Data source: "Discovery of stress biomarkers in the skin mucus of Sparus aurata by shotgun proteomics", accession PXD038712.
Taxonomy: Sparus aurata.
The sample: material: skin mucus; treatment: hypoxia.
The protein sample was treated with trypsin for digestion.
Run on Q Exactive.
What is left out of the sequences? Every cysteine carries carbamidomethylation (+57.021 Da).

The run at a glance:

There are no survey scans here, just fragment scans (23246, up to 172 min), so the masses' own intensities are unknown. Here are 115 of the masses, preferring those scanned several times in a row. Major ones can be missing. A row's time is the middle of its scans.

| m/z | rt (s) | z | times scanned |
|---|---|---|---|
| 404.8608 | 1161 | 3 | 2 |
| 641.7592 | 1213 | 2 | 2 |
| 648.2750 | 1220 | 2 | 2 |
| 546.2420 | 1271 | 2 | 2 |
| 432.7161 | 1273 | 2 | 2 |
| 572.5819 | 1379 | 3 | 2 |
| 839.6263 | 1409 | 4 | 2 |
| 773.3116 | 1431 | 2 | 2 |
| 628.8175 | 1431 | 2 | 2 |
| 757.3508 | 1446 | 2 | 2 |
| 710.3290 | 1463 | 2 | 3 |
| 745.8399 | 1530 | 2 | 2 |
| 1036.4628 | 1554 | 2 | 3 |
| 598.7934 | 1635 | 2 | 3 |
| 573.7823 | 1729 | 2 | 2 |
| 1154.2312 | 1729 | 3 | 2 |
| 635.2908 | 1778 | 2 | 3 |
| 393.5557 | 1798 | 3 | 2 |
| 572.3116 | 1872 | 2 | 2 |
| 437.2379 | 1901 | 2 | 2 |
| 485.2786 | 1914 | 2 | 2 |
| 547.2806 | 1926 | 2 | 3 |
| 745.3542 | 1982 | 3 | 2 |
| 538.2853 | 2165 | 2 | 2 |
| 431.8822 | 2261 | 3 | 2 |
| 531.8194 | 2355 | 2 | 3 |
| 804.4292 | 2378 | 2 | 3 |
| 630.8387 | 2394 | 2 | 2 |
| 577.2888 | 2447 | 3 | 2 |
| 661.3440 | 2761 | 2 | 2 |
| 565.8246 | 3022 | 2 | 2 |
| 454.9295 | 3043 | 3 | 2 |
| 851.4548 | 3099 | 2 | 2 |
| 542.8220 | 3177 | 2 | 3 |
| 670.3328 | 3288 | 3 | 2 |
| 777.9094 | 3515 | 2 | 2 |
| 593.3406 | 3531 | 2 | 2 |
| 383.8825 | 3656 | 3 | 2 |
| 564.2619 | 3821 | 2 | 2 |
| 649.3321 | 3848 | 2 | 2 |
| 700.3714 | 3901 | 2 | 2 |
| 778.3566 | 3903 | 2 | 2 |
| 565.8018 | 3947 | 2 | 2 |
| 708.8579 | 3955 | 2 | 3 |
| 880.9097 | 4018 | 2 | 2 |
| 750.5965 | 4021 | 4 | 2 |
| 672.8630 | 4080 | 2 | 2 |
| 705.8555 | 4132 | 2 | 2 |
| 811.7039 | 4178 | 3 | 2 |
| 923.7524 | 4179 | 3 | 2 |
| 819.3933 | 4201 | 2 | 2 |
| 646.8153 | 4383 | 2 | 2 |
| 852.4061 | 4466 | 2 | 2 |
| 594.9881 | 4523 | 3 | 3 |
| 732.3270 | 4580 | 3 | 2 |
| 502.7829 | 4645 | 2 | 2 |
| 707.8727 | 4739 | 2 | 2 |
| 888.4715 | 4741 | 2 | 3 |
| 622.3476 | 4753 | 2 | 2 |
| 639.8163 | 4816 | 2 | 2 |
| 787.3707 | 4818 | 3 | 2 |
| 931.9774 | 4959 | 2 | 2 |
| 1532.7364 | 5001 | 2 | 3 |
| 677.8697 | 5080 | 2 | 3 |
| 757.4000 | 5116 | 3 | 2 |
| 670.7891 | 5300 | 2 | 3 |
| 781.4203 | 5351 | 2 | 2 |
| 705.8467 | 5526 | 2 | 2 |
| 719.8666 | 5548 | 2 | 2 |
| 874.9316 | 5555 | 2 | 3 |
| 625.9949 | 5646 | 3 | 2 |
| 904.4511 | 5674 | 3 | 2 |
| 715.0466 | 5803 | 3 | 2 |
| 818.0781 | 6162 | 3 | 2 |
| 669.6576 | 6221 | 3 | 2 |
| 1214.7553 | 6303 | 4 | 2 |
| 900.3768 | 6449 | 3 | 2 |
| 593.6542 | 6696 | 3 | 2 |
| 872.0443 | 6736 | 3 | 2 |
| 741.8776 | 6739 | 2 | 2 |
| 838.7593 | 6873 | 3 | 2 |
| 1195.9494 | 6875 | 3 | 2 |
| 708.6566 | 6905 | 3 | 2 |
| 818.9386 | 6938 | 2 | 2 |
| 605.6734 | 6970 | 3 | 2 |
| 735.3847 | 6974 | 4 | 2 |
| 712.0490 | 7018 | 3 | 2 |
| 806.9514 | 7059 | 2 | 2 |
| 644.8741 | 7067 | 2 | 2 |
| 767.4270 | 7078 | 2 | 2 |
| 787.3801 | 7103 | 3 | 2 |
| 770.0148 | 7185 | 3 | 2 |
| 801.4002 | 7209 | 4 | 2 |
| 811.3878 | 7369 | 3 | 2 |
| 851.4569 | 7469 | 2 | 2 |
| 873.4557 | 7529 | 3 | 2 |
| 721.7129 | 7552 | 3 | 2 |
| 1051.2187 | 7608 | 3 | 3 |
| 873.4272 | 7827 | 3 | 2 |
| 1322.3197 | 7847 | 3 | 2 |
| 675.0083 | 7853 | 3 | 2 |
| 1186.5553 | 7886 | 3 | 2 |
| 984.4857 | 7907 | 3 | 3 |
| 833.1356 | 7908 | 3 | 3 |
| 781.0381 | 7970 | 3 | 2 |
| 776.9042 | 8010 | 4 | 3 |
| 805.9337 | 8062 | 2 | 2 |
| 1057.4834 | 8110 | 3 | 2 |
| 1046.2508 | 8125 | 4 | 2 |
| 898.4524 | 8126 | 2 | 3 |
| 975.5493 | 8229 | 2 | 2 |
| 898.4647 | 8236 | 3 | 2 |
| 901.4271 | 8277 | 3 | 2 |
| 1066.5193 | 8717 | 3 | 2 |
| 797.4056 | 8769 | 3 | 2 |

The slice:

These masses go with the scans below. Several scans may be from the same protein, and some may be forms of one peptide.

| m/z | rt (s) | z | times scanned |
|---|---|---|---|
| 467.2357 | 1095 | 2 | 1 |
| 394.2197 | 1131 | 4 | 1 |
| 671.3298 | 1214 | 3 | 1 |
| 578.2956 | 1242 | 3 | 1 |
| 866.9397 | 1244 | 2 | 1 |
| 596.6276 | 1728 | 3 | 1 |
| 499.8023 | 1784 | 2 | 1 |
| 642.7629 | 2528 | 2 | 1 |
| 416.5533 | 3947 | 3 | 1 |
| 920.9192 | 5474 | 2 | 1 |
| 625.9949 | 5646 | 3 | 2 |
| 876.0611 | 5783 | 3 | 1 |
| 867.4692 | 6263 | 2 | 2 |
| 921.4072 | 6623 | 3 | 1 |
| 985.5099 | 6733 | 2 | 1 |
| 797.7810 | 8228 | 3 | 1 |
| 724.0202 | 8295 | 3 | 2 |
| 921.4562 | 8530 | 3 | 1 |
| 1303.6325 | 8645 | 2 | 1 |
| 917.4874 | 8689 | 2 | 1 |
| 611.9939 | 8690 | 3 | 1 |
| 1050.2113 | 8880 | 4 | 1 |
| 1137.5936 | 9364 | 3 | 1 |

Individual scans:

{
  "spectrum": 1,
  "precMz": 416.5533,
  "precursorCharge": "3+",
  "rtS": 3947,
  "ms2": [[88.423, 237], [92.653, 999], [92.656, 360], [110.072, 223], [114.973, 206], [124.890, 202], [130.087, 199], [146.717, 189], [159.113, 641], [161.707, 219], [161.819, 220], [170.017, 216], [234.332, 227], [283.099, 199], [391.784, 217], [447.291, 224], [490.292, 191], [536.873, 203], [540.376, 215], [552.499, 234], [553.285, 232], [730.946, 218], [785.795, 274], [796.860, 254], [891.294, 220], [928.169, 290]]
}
First choice: no reliable match

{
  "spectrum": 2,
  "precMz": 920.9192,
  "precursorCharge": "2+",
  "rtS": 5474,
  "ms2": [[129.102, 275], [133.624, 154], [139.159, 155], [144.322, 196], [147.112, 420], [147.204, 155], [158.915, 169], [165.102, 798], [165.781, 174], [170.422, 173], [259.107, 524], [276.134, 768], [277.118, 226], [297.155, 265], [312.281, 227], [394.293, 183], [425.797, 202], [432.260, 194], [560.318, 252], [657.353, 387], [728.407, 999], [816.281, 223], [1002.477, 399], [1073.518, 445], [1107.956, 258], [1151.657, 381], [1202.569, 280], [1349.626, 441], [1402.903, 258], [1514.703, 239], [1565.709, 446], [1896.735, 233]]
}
First choice: FQSEFEANCPAQWVK, 0.99
Annotated peaks: 129.102 = y1-H2O+; 147.112 = y1+; 259.107 = b2-NH3+; 276.134 = b2+; 277.118 = internal EF; 297.155 = internal PAQ; 432.260 = y3+; 560.318 = y4+; 728.407 = y6+; 1002.477 = y8+; 1073.518 = y9+; 1202.569 = y10+; 1349.626 = y11+; 1565.709 = y13+

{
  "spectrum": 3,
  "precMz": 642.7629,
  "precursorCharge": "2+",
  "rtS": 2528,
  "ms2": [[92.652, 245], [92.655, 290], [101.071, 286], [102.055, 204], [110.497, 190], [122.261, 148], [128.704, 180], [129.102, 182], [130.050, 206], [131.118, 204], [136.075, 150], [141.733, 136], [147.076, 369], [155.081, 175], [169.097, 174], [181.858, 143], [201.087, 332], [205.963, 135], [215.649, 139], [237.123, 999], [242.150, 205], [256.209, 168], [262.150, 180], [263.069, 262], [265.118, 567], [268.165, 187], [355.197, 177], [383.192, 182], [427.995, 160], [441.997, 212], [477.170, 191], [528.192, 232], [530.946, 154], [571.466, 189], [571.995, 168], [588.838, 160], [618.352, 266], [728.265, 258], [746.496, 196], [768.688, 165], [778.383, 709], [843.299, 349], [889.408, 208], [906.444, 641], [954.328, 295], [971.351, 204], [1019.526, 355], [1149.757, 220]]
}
First choice: EALQDAEEETQ with a sodium ion in place of a proton (+21.982 Da) (unlocalised), 0.90
Annotated peaks: 101.071 = imm(Q); 102.055 = a1+; 130.050 = y1-NH3+; 147.076 = y1+; 201.087 = b2+; 528.192 = y4+; 728.265 = y6+; 843.299 = y7+; 954.328 = y8-NH3+; 971.351 = y8+

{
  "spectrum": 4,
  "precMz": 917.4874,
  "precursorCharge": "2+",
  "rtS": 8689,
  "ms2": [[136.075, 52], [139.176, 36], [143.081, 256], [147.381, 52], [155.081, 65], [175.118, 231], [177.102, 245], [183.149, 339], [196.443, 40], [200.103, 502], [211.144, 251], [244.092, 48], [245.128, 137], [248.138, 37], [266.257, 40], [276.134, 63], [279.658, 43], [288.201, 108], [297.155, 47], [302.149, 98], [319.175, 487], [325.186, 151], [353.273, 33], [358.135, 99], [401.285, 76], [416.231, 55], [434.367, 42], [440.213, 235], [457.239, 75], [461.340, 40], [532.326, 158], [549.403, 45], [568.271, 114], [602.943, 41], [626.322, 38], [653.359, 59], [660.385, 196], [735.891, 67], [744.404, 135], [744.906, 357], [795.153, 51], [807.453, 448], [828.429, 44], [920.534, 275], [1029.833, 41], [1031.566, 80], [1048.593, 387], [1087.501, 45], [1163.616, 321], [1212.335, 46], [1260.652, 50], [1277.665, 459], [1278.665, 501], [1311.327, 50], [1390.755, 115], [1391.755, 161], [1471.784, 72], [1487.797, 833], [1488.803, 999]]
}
First choice: AAGFPLNDQLFQMIIR, 0.99
Annotated peaks: 143.081 = b2+; 175.118 = y1+; 183.149 = internal PL-CO; 200.103 = b3+; 211.144 = internal PL; 244.092 = internal DQ; 245.128 = internal FP; 248.138 = internal FQ-CO; 276.134 = internal FQ; 288.201 = y2+; 302.149 = internal GFP; 325.186 = internal PLN; 358.135 = internal NDQ; 401.285 = y3+; 440.213 = internal PLND; 532.326 = y4+; 568.271 = internal PLNDQ; 660.385 = y5+; 735.891 = y12-NH3++; 744.404 = y12++; 807.453 = y6+; 920.534 = y7+; 1031.566 = y8-NH3+; 1048.593 = y8+; 1163.616 = y9+; 1277.665 = y10+; 1278.665 = y10+ isotope; 1390.755 = y11+; 1391.755 = y11+ isotope; 1487.797 = y12+; 1488.803 = y12+ isotope

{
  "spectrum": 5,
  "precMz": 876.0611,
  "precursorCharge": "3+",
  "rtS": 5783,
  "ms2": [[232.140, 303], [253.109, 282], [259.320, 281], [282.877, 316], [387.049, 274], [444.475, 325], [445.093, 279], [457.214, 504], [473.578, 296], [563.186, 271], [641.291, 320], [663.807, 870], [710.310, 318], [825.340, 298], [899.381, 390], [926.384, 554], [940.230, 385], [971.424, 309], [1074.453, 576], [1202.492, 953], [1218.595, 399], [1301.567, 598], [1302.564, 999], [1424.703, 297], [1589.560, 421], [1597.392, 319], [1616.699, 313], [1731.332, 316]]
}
First choice: ARDNPSEEAQNLVEFTDEEGYGR, 0.90
Annotated peaks: 232.140 = y2+; 457.214 = b4+; 641.291 = b6+; 710.310 = y6+; 825.340 = y7+; 899.381 = b8+; 926.384 = y8+; 1202.492 = y10+; 1301.567 = y11+

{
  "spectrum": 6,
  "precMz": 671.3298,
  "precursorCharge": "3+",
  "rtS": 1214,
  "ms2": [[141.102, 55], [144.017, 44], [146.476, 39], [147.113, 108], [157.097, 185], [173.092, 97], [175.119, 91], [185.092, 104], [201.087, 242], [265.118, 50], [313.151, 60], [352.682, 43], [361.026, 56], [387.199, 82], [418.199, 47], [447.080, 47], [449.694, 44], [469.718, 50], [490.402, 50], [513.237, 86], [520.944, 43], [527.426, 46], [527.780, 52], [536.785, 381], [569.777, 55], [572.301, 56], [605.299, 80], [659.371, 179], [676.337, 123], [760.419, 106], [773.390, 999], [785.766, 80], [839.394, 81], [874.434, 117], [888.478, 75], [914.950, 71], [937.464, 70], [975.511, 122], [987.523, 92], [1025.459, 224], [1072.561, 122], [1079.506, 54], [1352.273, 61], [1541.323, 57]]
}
First choice: SPPREGSQGELTPANSQTR, 0.90
Annotated peaks: 157.097 = a2+; 175.119 = y1+; 185.092 = b2+; 387.199 = y7++; 513.237 = b10++; 569.777 = b11++; 605.299 = y5+; 676.337 = y6+; 773.390 = y7+; 839.394 = b8+; 874.434 = y8+; 987.523 = y9+; 1025.459 = b10+

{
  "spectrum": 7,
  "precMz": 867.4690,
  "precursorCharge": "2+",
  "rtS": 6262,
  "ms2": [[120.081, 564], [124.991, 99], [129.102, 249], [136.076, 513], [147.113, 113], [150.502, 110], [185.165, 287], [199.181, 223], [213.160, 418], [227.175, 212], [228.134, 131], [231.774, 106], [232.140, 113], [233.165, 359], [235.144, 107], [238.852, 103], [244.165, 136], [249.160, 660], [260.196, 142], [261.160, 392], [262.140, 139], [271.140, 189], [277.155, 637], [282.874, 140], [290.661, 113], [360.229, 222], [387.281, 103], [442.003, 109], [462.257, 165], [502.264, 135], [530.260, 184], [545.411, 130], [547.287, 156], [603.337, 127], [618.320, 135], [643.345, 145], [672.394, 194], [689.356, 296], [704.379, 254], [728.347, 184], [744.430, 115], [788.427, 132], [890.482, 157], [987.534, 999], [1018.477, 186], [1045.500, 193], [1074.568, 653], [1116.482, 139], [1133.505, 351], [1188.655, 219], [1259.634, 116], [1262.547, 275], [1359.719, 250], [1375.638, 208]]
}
First choice: LYVGNLSPSVTVEDLK, 0.99
Annotated peaks: 129.102 = y1-H2O+; 136.076 = imm(Y); 147.113 = y1+; 249.160 = a2+; 260.196 = y2+; 271.140 = internal VGN; 277.155 = b2+; 530.260 = b5-NH3+; 547.287 = b5+; 603.337 = y5+; 643.345 = b6-NH3+; 704.379 = y6+; 890.482 = y8+; 987.534 = y9+; 1074.568 = y10+; 1359.719 = b13+

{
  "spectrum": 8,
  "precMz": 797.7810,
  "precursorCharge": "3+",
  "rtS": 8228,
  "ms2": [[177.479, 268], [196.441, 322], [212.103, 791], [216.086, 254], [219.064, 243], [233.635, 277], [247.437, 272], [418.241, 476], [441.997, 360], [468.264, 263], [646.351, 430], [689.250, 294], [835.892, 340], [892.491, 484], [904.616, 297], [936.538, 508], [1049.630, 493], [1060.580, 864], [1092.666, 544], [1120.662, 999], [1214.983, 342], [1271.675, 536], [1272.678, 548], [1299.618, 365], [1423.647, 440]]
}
First choice: VVWLRPANIAPNPAFVLDGVSR, 0.90
Annotated peaks: 212.103 = internal PN; 418.241 = y4+; 646.351 = y6+; 892.491 = y8+; 936.538 = b8+; 1049.630 = b9+; 1060.580 = y10+; 1092.666 = a10+; 1120.662 = b10+; 1271.675 = y12+; 1272.678 = y12+ isotope

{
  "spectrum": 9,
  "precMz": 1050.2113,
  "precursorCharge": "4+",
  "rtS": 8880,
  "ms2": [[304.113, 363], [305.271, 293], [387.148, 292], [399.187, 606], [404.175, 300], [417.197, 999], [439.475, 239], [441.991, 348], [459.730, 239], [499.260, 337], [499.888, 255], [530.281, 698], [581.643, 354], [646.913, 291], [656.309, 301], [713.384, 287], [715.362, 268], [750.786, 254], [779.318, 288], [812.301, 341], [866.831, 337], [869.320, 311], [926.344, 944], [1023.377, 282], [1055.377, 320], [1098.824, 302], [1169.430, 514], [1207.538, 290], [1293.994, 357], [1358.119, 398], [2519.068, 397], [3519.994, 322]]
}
First choice: DSTLIMQLLRDNLTLWTSDHACEEGEGGEGGEEQQEQ + a sodium ion in place of a proton (+21.982 Da) (site open), 0.40
Annotated peaks: 304.113 = b3+; 387.148 = y3-NH3+; 399.187 = b4-H2O+; 404.175 = y3+; 417.197 = b4+; 499.260 = internal LRDN; 530.281 = b5+; 812.301 = y6+; 869.320 = y7+; 926.344 = y8+; 1055.377 = y9+; 1169.430 = y11+

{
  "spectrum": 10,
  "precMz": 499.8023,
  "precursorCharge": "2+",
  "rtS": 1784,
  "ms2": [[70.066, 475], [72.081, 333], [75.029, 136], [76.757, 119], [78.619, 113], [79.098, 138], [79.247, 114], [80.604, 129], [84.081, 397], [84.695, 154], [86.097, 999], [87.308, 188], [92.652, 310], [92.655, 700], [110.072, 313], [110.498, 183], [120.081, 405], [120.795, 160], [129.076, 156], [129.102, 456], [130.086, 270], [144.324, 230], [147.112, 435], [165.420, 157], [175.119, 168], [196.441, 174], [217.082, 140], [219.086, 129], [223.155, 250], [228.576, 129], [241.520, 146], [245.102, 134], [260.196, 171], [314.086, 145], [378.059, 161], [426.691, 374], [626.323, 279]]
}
First choice: unassigned

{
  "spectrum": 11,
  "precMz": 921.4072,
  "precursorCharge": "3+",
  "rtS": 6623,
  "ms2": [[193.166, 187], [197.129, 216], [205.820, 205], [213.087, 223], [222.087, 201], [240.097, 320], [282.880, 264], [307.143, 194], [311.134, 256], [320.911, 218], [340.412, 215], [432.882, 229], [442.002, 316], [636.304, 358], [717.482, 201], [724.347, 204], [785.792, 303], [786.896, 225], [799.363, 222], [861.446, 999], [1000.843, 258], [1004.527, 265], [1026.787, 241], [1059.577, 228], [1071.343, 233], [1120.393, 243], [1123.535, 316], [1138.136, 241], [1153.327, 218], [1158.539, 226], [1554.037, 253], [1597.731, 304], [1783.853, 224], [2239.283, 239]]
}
First choice: QQASCLGFSGEPDFDFDPKTDLCK, 0.60
Annotated peaks: 240.097 = b2-NH3+; 307.143 = y2+; 311.134 = b3-NH3+; 636.304 = y5+; 799.363 = y13++; 861.446 = y7+; 1123.535 = y9+; 1597.731 = y13+

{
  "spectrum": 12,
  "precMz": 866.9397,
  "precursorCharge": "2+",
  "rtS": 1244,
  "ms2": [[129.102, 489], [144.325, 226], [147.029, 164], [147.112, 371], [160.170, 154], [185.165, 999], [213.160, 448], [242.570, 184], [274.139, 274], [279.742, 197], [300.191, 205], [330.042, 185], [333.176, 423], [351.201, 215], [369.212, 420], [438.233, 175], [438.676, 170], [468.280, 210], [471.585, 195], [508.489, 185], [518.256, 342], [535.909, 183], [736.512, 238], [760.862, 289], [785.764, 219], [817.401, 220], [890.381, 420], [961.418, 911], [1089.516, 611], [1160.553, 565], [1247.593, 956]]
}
First choice: VLSSVSAKAEQDNAGEK, 0.99
Annotated peaks: 129.102 = y1-H2O+; 147.112 = y1+; 185.165 = a2+; 213.160 = b2+; 274.139 = internal SSV; 300.191 = b3+; 333.176 = y3+; 369.212 = b4-H2O+; 468.280 = b5-H2O+; 518.256 = y5+; 760.862 = y15++; 817.401 = y16++; 890.381 = y8+; 961.418 = y9+; 1089.516 = y10+; 1160.553 = y11+; 1247.593 = y12+

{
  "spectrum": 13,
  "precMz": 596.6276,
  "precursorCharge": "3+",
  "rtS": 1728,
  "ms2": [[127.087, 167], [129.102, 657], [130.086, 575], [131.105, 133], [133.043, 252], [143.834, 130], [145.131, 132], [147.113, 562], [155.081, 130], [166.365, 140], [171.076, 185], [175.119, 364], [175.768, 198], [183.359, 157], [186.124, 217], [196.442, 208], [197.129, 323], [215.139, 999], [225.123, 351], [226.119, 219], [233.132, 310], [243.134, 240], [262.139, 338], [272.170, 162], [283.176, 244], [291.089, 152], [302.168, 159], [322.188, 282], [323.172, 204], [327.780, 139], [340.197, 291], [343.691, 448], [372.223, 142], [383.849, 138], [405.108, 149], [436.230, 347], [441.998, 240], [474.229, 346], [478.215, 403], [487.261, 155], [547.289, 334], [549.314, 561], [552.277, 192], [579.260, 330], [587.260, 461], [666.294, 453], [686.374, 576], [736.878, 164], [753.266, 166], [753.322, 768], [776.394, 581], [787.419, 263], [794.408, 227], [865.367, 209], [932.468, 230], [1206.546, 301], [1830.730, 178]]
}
First choice: none found

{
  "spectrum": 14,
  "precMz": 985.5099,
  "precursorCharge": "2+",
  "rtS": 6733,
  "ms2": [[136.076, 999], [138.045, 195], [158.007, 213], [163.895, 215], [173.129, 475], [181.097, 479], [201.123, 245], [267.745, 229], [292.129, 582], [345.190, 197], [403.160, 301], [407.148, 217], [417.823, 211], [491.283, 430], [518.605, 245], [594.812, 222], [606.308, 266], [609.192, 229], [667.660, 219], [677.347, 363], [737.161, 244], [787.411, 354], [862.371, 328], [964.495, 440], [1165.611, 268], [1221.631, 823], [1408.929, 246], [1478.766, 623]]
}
First choice: SIYQGSLGSLSSLADSGSLK, 0.90
Annotated peaks: 136.076 = imm(Y); 173.129 = a2+; 201.123 = b2+; 292.129 = internal YQ; 491.283 = y5+; 606.308 = y6+; 677.347 = y7+; 964.495 = y10+; 1221.631 = y13+; 1478.766 = y16+

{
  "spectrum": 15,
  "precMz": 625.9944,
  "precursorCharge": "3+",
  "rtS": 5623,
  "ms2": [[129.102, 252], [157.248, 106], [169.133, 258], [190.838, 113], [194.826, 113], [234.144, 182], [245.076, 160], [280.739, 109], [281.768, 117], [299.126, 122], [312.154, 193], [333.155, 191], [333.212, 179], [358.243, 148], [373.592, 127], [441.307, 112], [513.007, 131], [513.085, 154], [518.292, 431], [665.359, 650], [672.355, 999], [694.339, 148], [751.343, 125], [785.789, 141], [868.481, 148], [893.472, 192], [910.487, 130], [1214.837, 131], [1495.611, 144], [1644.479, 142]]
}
First choice: KVDSELPVDEVFGQVSK, 0.90
Annotated peaks: 129.102 = y1-H2O+; 234.144 = y2+; 245.076 = internal DE; 312.154 = internal PVD; 333.155 = internal FGQ; 333.212 = y3+; 518.292 = y5+; 665.359 = y6+; 672.355 = b6+; 868.481 = b8+; 893.472 = y8+

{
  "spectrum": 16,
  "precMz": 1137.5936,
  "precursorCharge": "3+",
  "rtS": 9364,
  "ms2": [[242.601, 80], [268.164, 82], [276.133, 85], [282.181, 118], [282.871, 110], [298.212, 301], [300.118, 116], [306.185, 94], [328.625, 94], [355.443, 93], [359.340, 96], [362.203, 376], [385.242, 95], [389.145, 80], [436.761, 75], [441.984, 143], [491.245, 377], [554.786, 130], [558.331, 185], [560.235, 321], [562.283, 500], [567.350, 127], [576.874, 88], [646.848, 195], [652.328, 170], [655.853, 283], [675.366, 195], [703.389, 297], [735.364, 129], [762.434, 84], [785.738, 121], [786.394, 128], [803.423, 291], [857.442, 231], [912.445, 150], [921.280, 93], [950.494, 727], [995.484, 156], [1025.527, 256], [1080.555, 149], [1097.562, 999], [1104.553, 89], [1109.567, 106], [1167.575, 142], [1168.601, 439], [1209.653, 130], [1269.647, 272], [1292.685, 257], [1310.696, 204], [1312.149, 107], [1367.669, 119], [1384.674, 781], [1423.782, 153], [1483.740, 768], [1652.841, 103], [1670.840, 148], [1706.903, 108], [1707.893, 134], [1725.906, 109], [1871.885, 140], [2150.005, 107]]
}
First choice: unknown

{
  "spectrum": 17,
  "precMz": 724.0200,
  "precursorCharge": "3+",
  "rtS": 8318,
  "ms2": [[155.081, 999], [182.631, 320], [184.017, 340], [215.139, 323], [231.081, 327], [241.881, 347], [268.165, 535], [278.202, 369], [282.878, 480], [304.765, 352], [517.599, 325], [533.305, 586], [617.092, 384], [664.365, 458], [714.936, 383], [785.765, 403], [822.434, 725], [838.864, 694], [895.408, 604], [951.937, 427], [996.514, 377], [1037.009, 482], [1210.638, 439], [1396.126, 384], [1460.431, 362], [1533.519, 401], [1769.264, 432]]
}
First choice: PGILLGDEFPNFEADTTVGR with a sodium ion in place of a proton (+21.982 Da) (unlocalised), 0.40
Annotated peaks: 155.081 = b2+; 268.165 = b3+; 533.305 = y5+; 838.864 = y15++; 895.408 = y16++; 951.937 = y17++; 1037.009 = y19++

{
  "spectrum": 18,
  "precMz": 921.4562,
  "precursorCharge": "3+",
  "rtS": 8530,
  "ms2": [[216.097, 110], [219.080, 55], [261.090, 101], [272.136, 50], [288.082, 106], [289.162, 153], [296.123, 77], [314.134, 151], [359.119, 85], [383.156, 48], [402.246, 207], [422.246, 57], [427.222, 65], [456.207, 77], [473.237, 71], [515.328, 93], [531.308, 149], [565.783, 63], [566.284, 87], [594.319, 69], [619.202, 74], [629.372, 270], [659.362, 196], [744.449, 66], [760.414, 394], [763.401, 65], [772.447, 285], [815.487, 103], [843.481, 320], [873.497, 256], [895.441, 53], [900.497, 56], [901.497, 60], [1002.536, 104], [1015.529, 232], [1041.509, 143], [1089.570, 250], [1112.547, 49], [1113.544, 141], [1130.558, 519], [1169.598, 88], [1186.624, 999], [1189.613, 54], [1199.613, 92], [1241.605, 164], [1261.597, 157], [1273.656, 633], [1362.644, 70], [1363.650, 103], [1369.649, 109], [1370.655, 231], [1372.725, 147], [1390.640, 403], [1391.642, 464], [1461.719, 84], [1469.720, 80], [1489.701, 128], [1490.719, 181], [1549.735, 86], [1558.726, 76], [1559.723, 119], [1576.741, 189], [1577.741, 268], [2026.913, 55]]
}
First choice: RVFQQLAGDDMEVSPSELMNILNR, 0.99
Annotated peaks: 261.090 = internal ME; 272.136 = y2-NH3+; 288.082 = internal GDD; 289.162 = y2+; 296.123 = internal PSE-H2O; 314.134 = internal PSE; 359.119 = internal AGDD; 402.246 = y3+; 422.246 = b7++; 427.222 = internal PSEL; 515.328 = y4+; 531.308 = b4+; 565.783 = b10++; 566.284 = b10++ isotope; 629.372 = y5+; 659.362 = b5+; 744.449 = a6+; 760.414 = y6+; 772.447 = b6+; 815.487 = a7+; 843.481 = b7+; 873.497 = y7+; 900.497 = b8+; 901.497 = b8+ isotope; 1002.536 = y8+; 1015.529 = b9+; 1089.570 = y9+; 1112.547 = b10-H2O+; 1130.558 = b10+; 1169.598 = y10-NH3+; 1186.624 = y10+; 1261.597 = b11+; 1273.656 = y11+; 1362.644 = a12+; 1363.650 = a12+ isotope; 1372.725 = y12+; 1390.640 = b12+; 1391.642 = b12+ isotope; 1461.719 = a13+; 1489.701 = b13+; 1558.726 = b14-H2O+; 1559.723 = b14-NH3+; 1576.741 = b14+; 1577.741 = b14+ isotope

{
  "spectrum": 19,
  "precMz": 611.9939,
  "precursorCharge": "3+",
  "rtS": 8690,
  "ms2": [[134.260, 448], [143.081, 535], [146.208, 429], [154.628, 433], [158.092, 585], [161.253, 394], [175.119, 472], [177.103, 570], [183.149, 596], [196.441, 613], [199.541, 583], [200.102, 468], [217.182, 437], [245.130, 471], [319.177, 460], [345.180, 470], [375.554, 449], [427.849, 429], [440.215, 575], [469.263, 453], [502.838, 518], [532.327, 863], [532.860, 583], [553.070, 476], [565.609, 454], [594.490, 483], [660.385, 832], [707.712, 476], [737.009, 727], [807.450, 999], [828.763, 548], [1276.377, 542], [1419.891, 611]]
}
Same neutral mass as scan 4, at another charge and at about the same time. Recurring here: scan 4's b2+, b3+, y1+, y4+, y5+ and y6+.
First choice: AAGFPLNDQLFQMIIR, 0.90
Annotated peaks: 143.081 = b2+; 158.092 = y1-NH3+; 175.119 = y1+; 200.102 = b3+; 440.215 = internal PLND; 532.327 = y4+; 660.385 = y5+; 807.450 = y6+

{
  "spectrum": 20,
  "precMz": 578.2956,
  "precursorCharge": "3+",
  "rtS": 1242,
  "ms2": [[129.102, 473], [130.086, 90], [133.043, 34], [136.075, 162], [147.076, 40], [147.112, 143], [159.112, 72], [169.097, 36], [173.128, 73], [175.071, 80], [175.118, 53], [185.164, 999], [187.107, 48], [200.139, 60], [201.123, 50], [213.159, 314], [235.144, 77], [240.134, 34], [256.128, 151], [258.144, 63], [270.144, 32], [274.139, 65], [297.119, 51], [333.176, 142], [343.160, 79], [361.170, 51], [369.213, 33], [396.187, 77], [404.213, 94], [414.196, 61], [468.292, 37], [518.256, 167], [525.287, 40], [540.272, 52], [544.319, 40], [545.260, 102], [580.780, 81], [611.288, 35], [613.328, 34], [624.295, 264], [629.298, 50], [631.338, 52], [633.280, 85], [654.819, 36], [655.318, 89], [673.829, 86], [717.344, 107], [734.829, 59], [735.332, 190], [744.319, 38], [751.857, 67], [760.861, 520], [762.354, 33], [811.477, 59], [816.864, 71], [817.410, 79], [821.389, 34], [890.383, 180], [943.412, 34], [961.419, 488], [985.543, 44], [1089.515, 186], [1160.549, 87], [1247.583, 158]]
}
Same neutral mass as scan 12, at another charge and at about the same time. Recurring here: that scan's y5+, y8+, y9+, y10+, y11+, y12+, y15++ and y16++.
First choice: VLSSVSAKAEQDNAGEK, 0.99
Annotated peaks: 129.102 = y1-H2O+; 130.086 = y1-NH3+; 147.076 = internal SS-CO; 147.112 = y1+; 159.112 = internal SV-CO; 169.097 = internal SV-H2O; 173.128 = internal LS-CO; 175.071 = internal SS; 185.164 = a2+; 187.107 = internal SV; 200.139 = internal AK; 201.123 = internal LS; 213.159 = b2+; 256.128 = internal SSV-H2O; 258.144 = y2-H2O+; 274.139 = internal SSV; 333.176 = y3+; 361.170 = internal SSVS; 369.213 = b4-H2O+; 404.213 = y4+; 518.256 = y5+; 545.260 = y10++; 580.780 = y11++; 624.295 = y12++; 633.280 = y6+; 673.829 = y13++; 717.344 = y14++; 744.319 = y7-NH3+; 751.857 = y15-H2O++; 760.861 = y15++; 817.410 = y16++; 890.383 = y8+; 943.412 = y9-H2O+; 961.419 = y9+; 1089.515 = y10+; 1160.549 = y11+; 1247.583 = y12+

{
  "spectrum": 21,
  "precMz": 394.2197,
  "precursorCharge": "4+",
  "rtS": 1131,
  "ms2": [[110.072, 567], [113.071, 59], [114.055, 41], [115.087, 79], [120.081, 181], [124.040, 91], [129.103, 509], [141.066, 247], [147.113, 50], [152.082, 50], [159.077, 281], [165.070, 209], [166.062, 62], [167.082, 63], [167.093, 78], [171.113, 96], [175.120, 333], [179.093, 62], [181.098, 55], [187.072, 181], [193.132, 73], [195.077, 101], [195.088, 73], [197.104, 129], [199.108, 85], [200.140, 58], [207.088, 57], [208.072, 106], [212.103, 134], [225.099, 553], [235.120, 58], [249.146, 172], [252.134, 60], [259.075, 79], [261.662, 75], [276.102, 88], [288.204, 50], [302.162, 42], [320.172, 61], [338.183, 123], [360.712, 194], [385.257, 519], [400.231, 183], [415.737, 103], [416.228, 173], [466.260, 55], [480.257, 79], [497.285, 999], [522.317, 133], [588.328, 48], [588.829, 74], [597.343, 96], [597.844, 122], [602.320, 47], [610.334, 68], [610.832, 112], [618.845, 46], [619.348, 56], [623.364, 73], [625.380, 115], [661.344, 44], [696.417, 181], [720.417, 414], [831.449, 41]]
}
First choice: LSHPTAN(deam)RAKPPQR, 0.50 or LSHPTANR(cit)AKPPQR, 0.30
Annotated peaks (top candidate): 110.072 = imm(H); 175.120 = y1+; 249.146 = y4++; 320.172 = b3-H2O+; 338.183 = b3+; 400.231 = y3+; 480.257 = y4-NH3+; 497.285 = y4+; 610.334 = y11-NH3++; 618.845 = y11++; 619.348 = y11++ isotope; 625.380 = y5+; 696.417 = y6+

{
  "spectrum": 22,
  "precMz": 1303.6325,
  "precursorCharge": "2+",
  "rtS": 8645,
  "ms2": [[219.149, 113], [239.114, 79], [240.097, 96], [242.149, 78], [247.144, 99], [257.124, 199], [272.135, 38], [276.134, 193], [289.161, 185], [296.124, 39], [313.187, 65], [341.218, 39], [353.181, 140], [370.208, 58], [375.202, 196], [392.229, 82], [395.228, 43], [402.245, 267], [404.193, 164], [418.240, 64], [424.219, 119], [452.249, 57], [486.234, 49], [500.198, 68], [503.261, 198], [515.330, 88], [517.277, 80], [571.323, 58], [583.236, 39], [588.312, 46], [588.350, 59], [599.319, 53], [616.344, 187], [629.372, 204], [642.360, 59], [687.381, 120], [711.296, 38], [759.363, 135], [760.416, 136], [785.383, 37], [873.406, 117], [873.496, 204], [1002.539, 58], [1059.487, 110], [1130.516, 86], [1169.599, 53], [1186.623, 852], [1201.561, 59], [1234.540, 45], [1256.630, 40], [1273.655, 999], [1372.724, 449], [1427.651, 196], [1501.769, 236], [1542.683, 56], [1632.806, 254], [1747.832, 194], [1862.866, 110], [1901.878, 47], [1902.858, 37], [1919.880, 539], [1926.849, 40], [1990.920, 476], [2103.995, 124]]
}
Compared with scan 18, this peptide measures about 156.10 Da lighter. Shared peaks include scan 18's y4+, y5+, y6+, y7+, y8+, y10+, y11+ and y12+. Moved by the same mass: that scan's b4+ to 375.202 (b3+ here), b5+ to 503.261 (b4+ here), b6+ to 616.344 (b5+ here), b7+ to 687.381 (b6+ here), b12+ to 1234.540 (b11+ here).
First choice: VFQQLAGDDMEVSPSELMNILNR, 0.99
Annotated peaks: 219.149 = a2+; 242.149 = internal QL; 247.144 = b2+; 257.124 = internal QQ; 272.135 = y2-NH3+; 276.134 = internal FQ; 289.161 = y2+; 313.187 = internal QLA; 341.218 = internal NIL; 370.208 = internal QQL; 375.202 = b3+; 402.245 = y3+; 404.193 = internal FQQ; 486.234 = b4-NH3+; 503.261 = b4+; 515.330 = y4+; 517.277 = internal FQQL; 588.350 = a5+; 599.319 = b5-NH3+; 616.344 = b5+; 629.372 = y5+; 687.381 = b6+; 760.416 = y6+; 873.496 = y7+; 1002.539 = y8+; 1169.599 = y10-NH3+; 1186.623 = y10+; 1234.540 = b11+; 1256.630 = y11-NH3+; 1273.655 = y11+; 1372.724 = y12+; 1501.769 = y13+; 1632.806 = y14+; 1747.832 = y15+; 1862.866 = y16+; 1901.878 = y17-H2O+; 1902.858 = y17-NH3+; 1919.880 = y17+; 1990.920 = y18+; 2103.995 = y19+

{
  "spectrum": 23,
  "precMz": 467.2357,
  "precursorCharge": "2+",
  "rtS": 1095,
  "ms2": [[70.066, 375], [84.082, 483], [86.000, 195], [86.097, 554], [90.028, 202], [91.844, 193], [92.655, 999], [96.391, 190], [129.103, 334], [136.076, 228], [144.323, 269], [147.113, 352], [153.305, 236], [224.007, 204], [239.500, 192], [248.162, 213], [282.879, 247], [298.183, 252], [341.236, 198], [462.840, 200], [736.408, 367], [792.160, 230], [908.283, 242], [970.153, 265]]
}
First choice: unassigned

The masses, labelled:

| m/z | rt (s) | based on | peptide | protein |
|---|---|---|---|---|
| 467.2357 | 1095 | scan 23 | unknown | - |
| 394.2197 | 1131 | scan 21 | LSHPTAN(deam)RAKPPQR (site uncertain) | sh3d21 |
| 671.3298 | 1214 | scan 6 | SPPREGSQGELTPANSQTR | GPS1 |
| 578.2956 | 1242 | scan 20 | VLSSVSAKAEQDNAGEK | ywhaq |
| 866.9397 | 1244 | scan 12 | VLSSVSAKAEQDNAGEK | ywhaq |
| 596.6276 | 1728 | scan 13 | unknown | - |
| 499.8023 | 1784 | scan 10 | unknown | - |
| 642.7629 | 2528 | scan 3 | EALQDAEEETQ with a sodium ion in place of a proton (+21.982 Da) (unlocalised) | 14-3-3 protein epsilon (A0A671W001) |
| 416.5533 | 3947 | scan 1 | unknown | - |
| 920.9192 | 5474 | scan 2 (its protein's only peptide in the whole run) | FQSEFEANCPAQWVK | COA6 (rests on one peptide) |
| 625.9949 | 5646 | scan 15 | KVDSELPVDEVFGQVSK | AK1 |
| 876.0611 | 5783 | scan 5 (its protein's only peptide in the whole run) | ARDNPSEEAQNLVEFTDEEGYGR | SF3A3 (rests on one peptide) |
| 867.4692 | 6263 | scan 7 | LYVGNLSPSVTVEDLK | IGF2BP2 |
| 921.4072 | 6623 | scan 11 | QQASCLGFSGEPDFDFDPKTDLCK (uncertain) | Uncharacterized LOC115580777 (A0A671W0E8), if the peptide is right |
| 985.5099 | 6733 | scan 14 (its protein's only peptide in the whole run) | SIYQGSLGSLSSLADSGSLK | TBC1D4 (rests on one peptide) |
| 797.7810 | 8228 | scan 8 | VVWLRPANIAPNPAFVLDGVSR | Calpain-1 catalytic subunit-like (A0A671WT99) |
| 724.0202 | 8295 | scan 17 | PGILLGDEFPNFEADTTVGR + a sodium ion in place of a proton (+21.982 Da) (site open) (only a guess) | prdx6, if the peptide is right |
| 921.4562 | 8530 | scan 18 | RVFQQLAGDDMEVSPSELMNILNR | capns1a |
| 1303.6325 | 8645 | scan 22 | VFQQLAGDDMEVSPSELMNILNR | capns1a |
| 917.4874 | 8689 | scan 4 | AAGFPLNDQLFQMIIR | capns1a |
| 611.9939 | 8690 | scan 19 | AAGFPLNDQLFQMIIR | capns1a |
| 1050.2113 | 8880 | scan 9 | DSTLIMQLLRDNLTLWTSDHACEEGEGGEGGEEQQEQ with a sodium ion in place of a proton (+21.982 Da); the site is not settled (only a guess) | ywhaq, if the peptide is right |
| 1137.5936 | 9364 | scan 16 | unknown | - |

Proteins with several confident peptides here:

- Scans 4, 18, 19 and 22: 3 peptides of Calpain small 1a (capns1a, U5YQT2). These scans cover residues 51-74 and 148-163 of its 216 residues.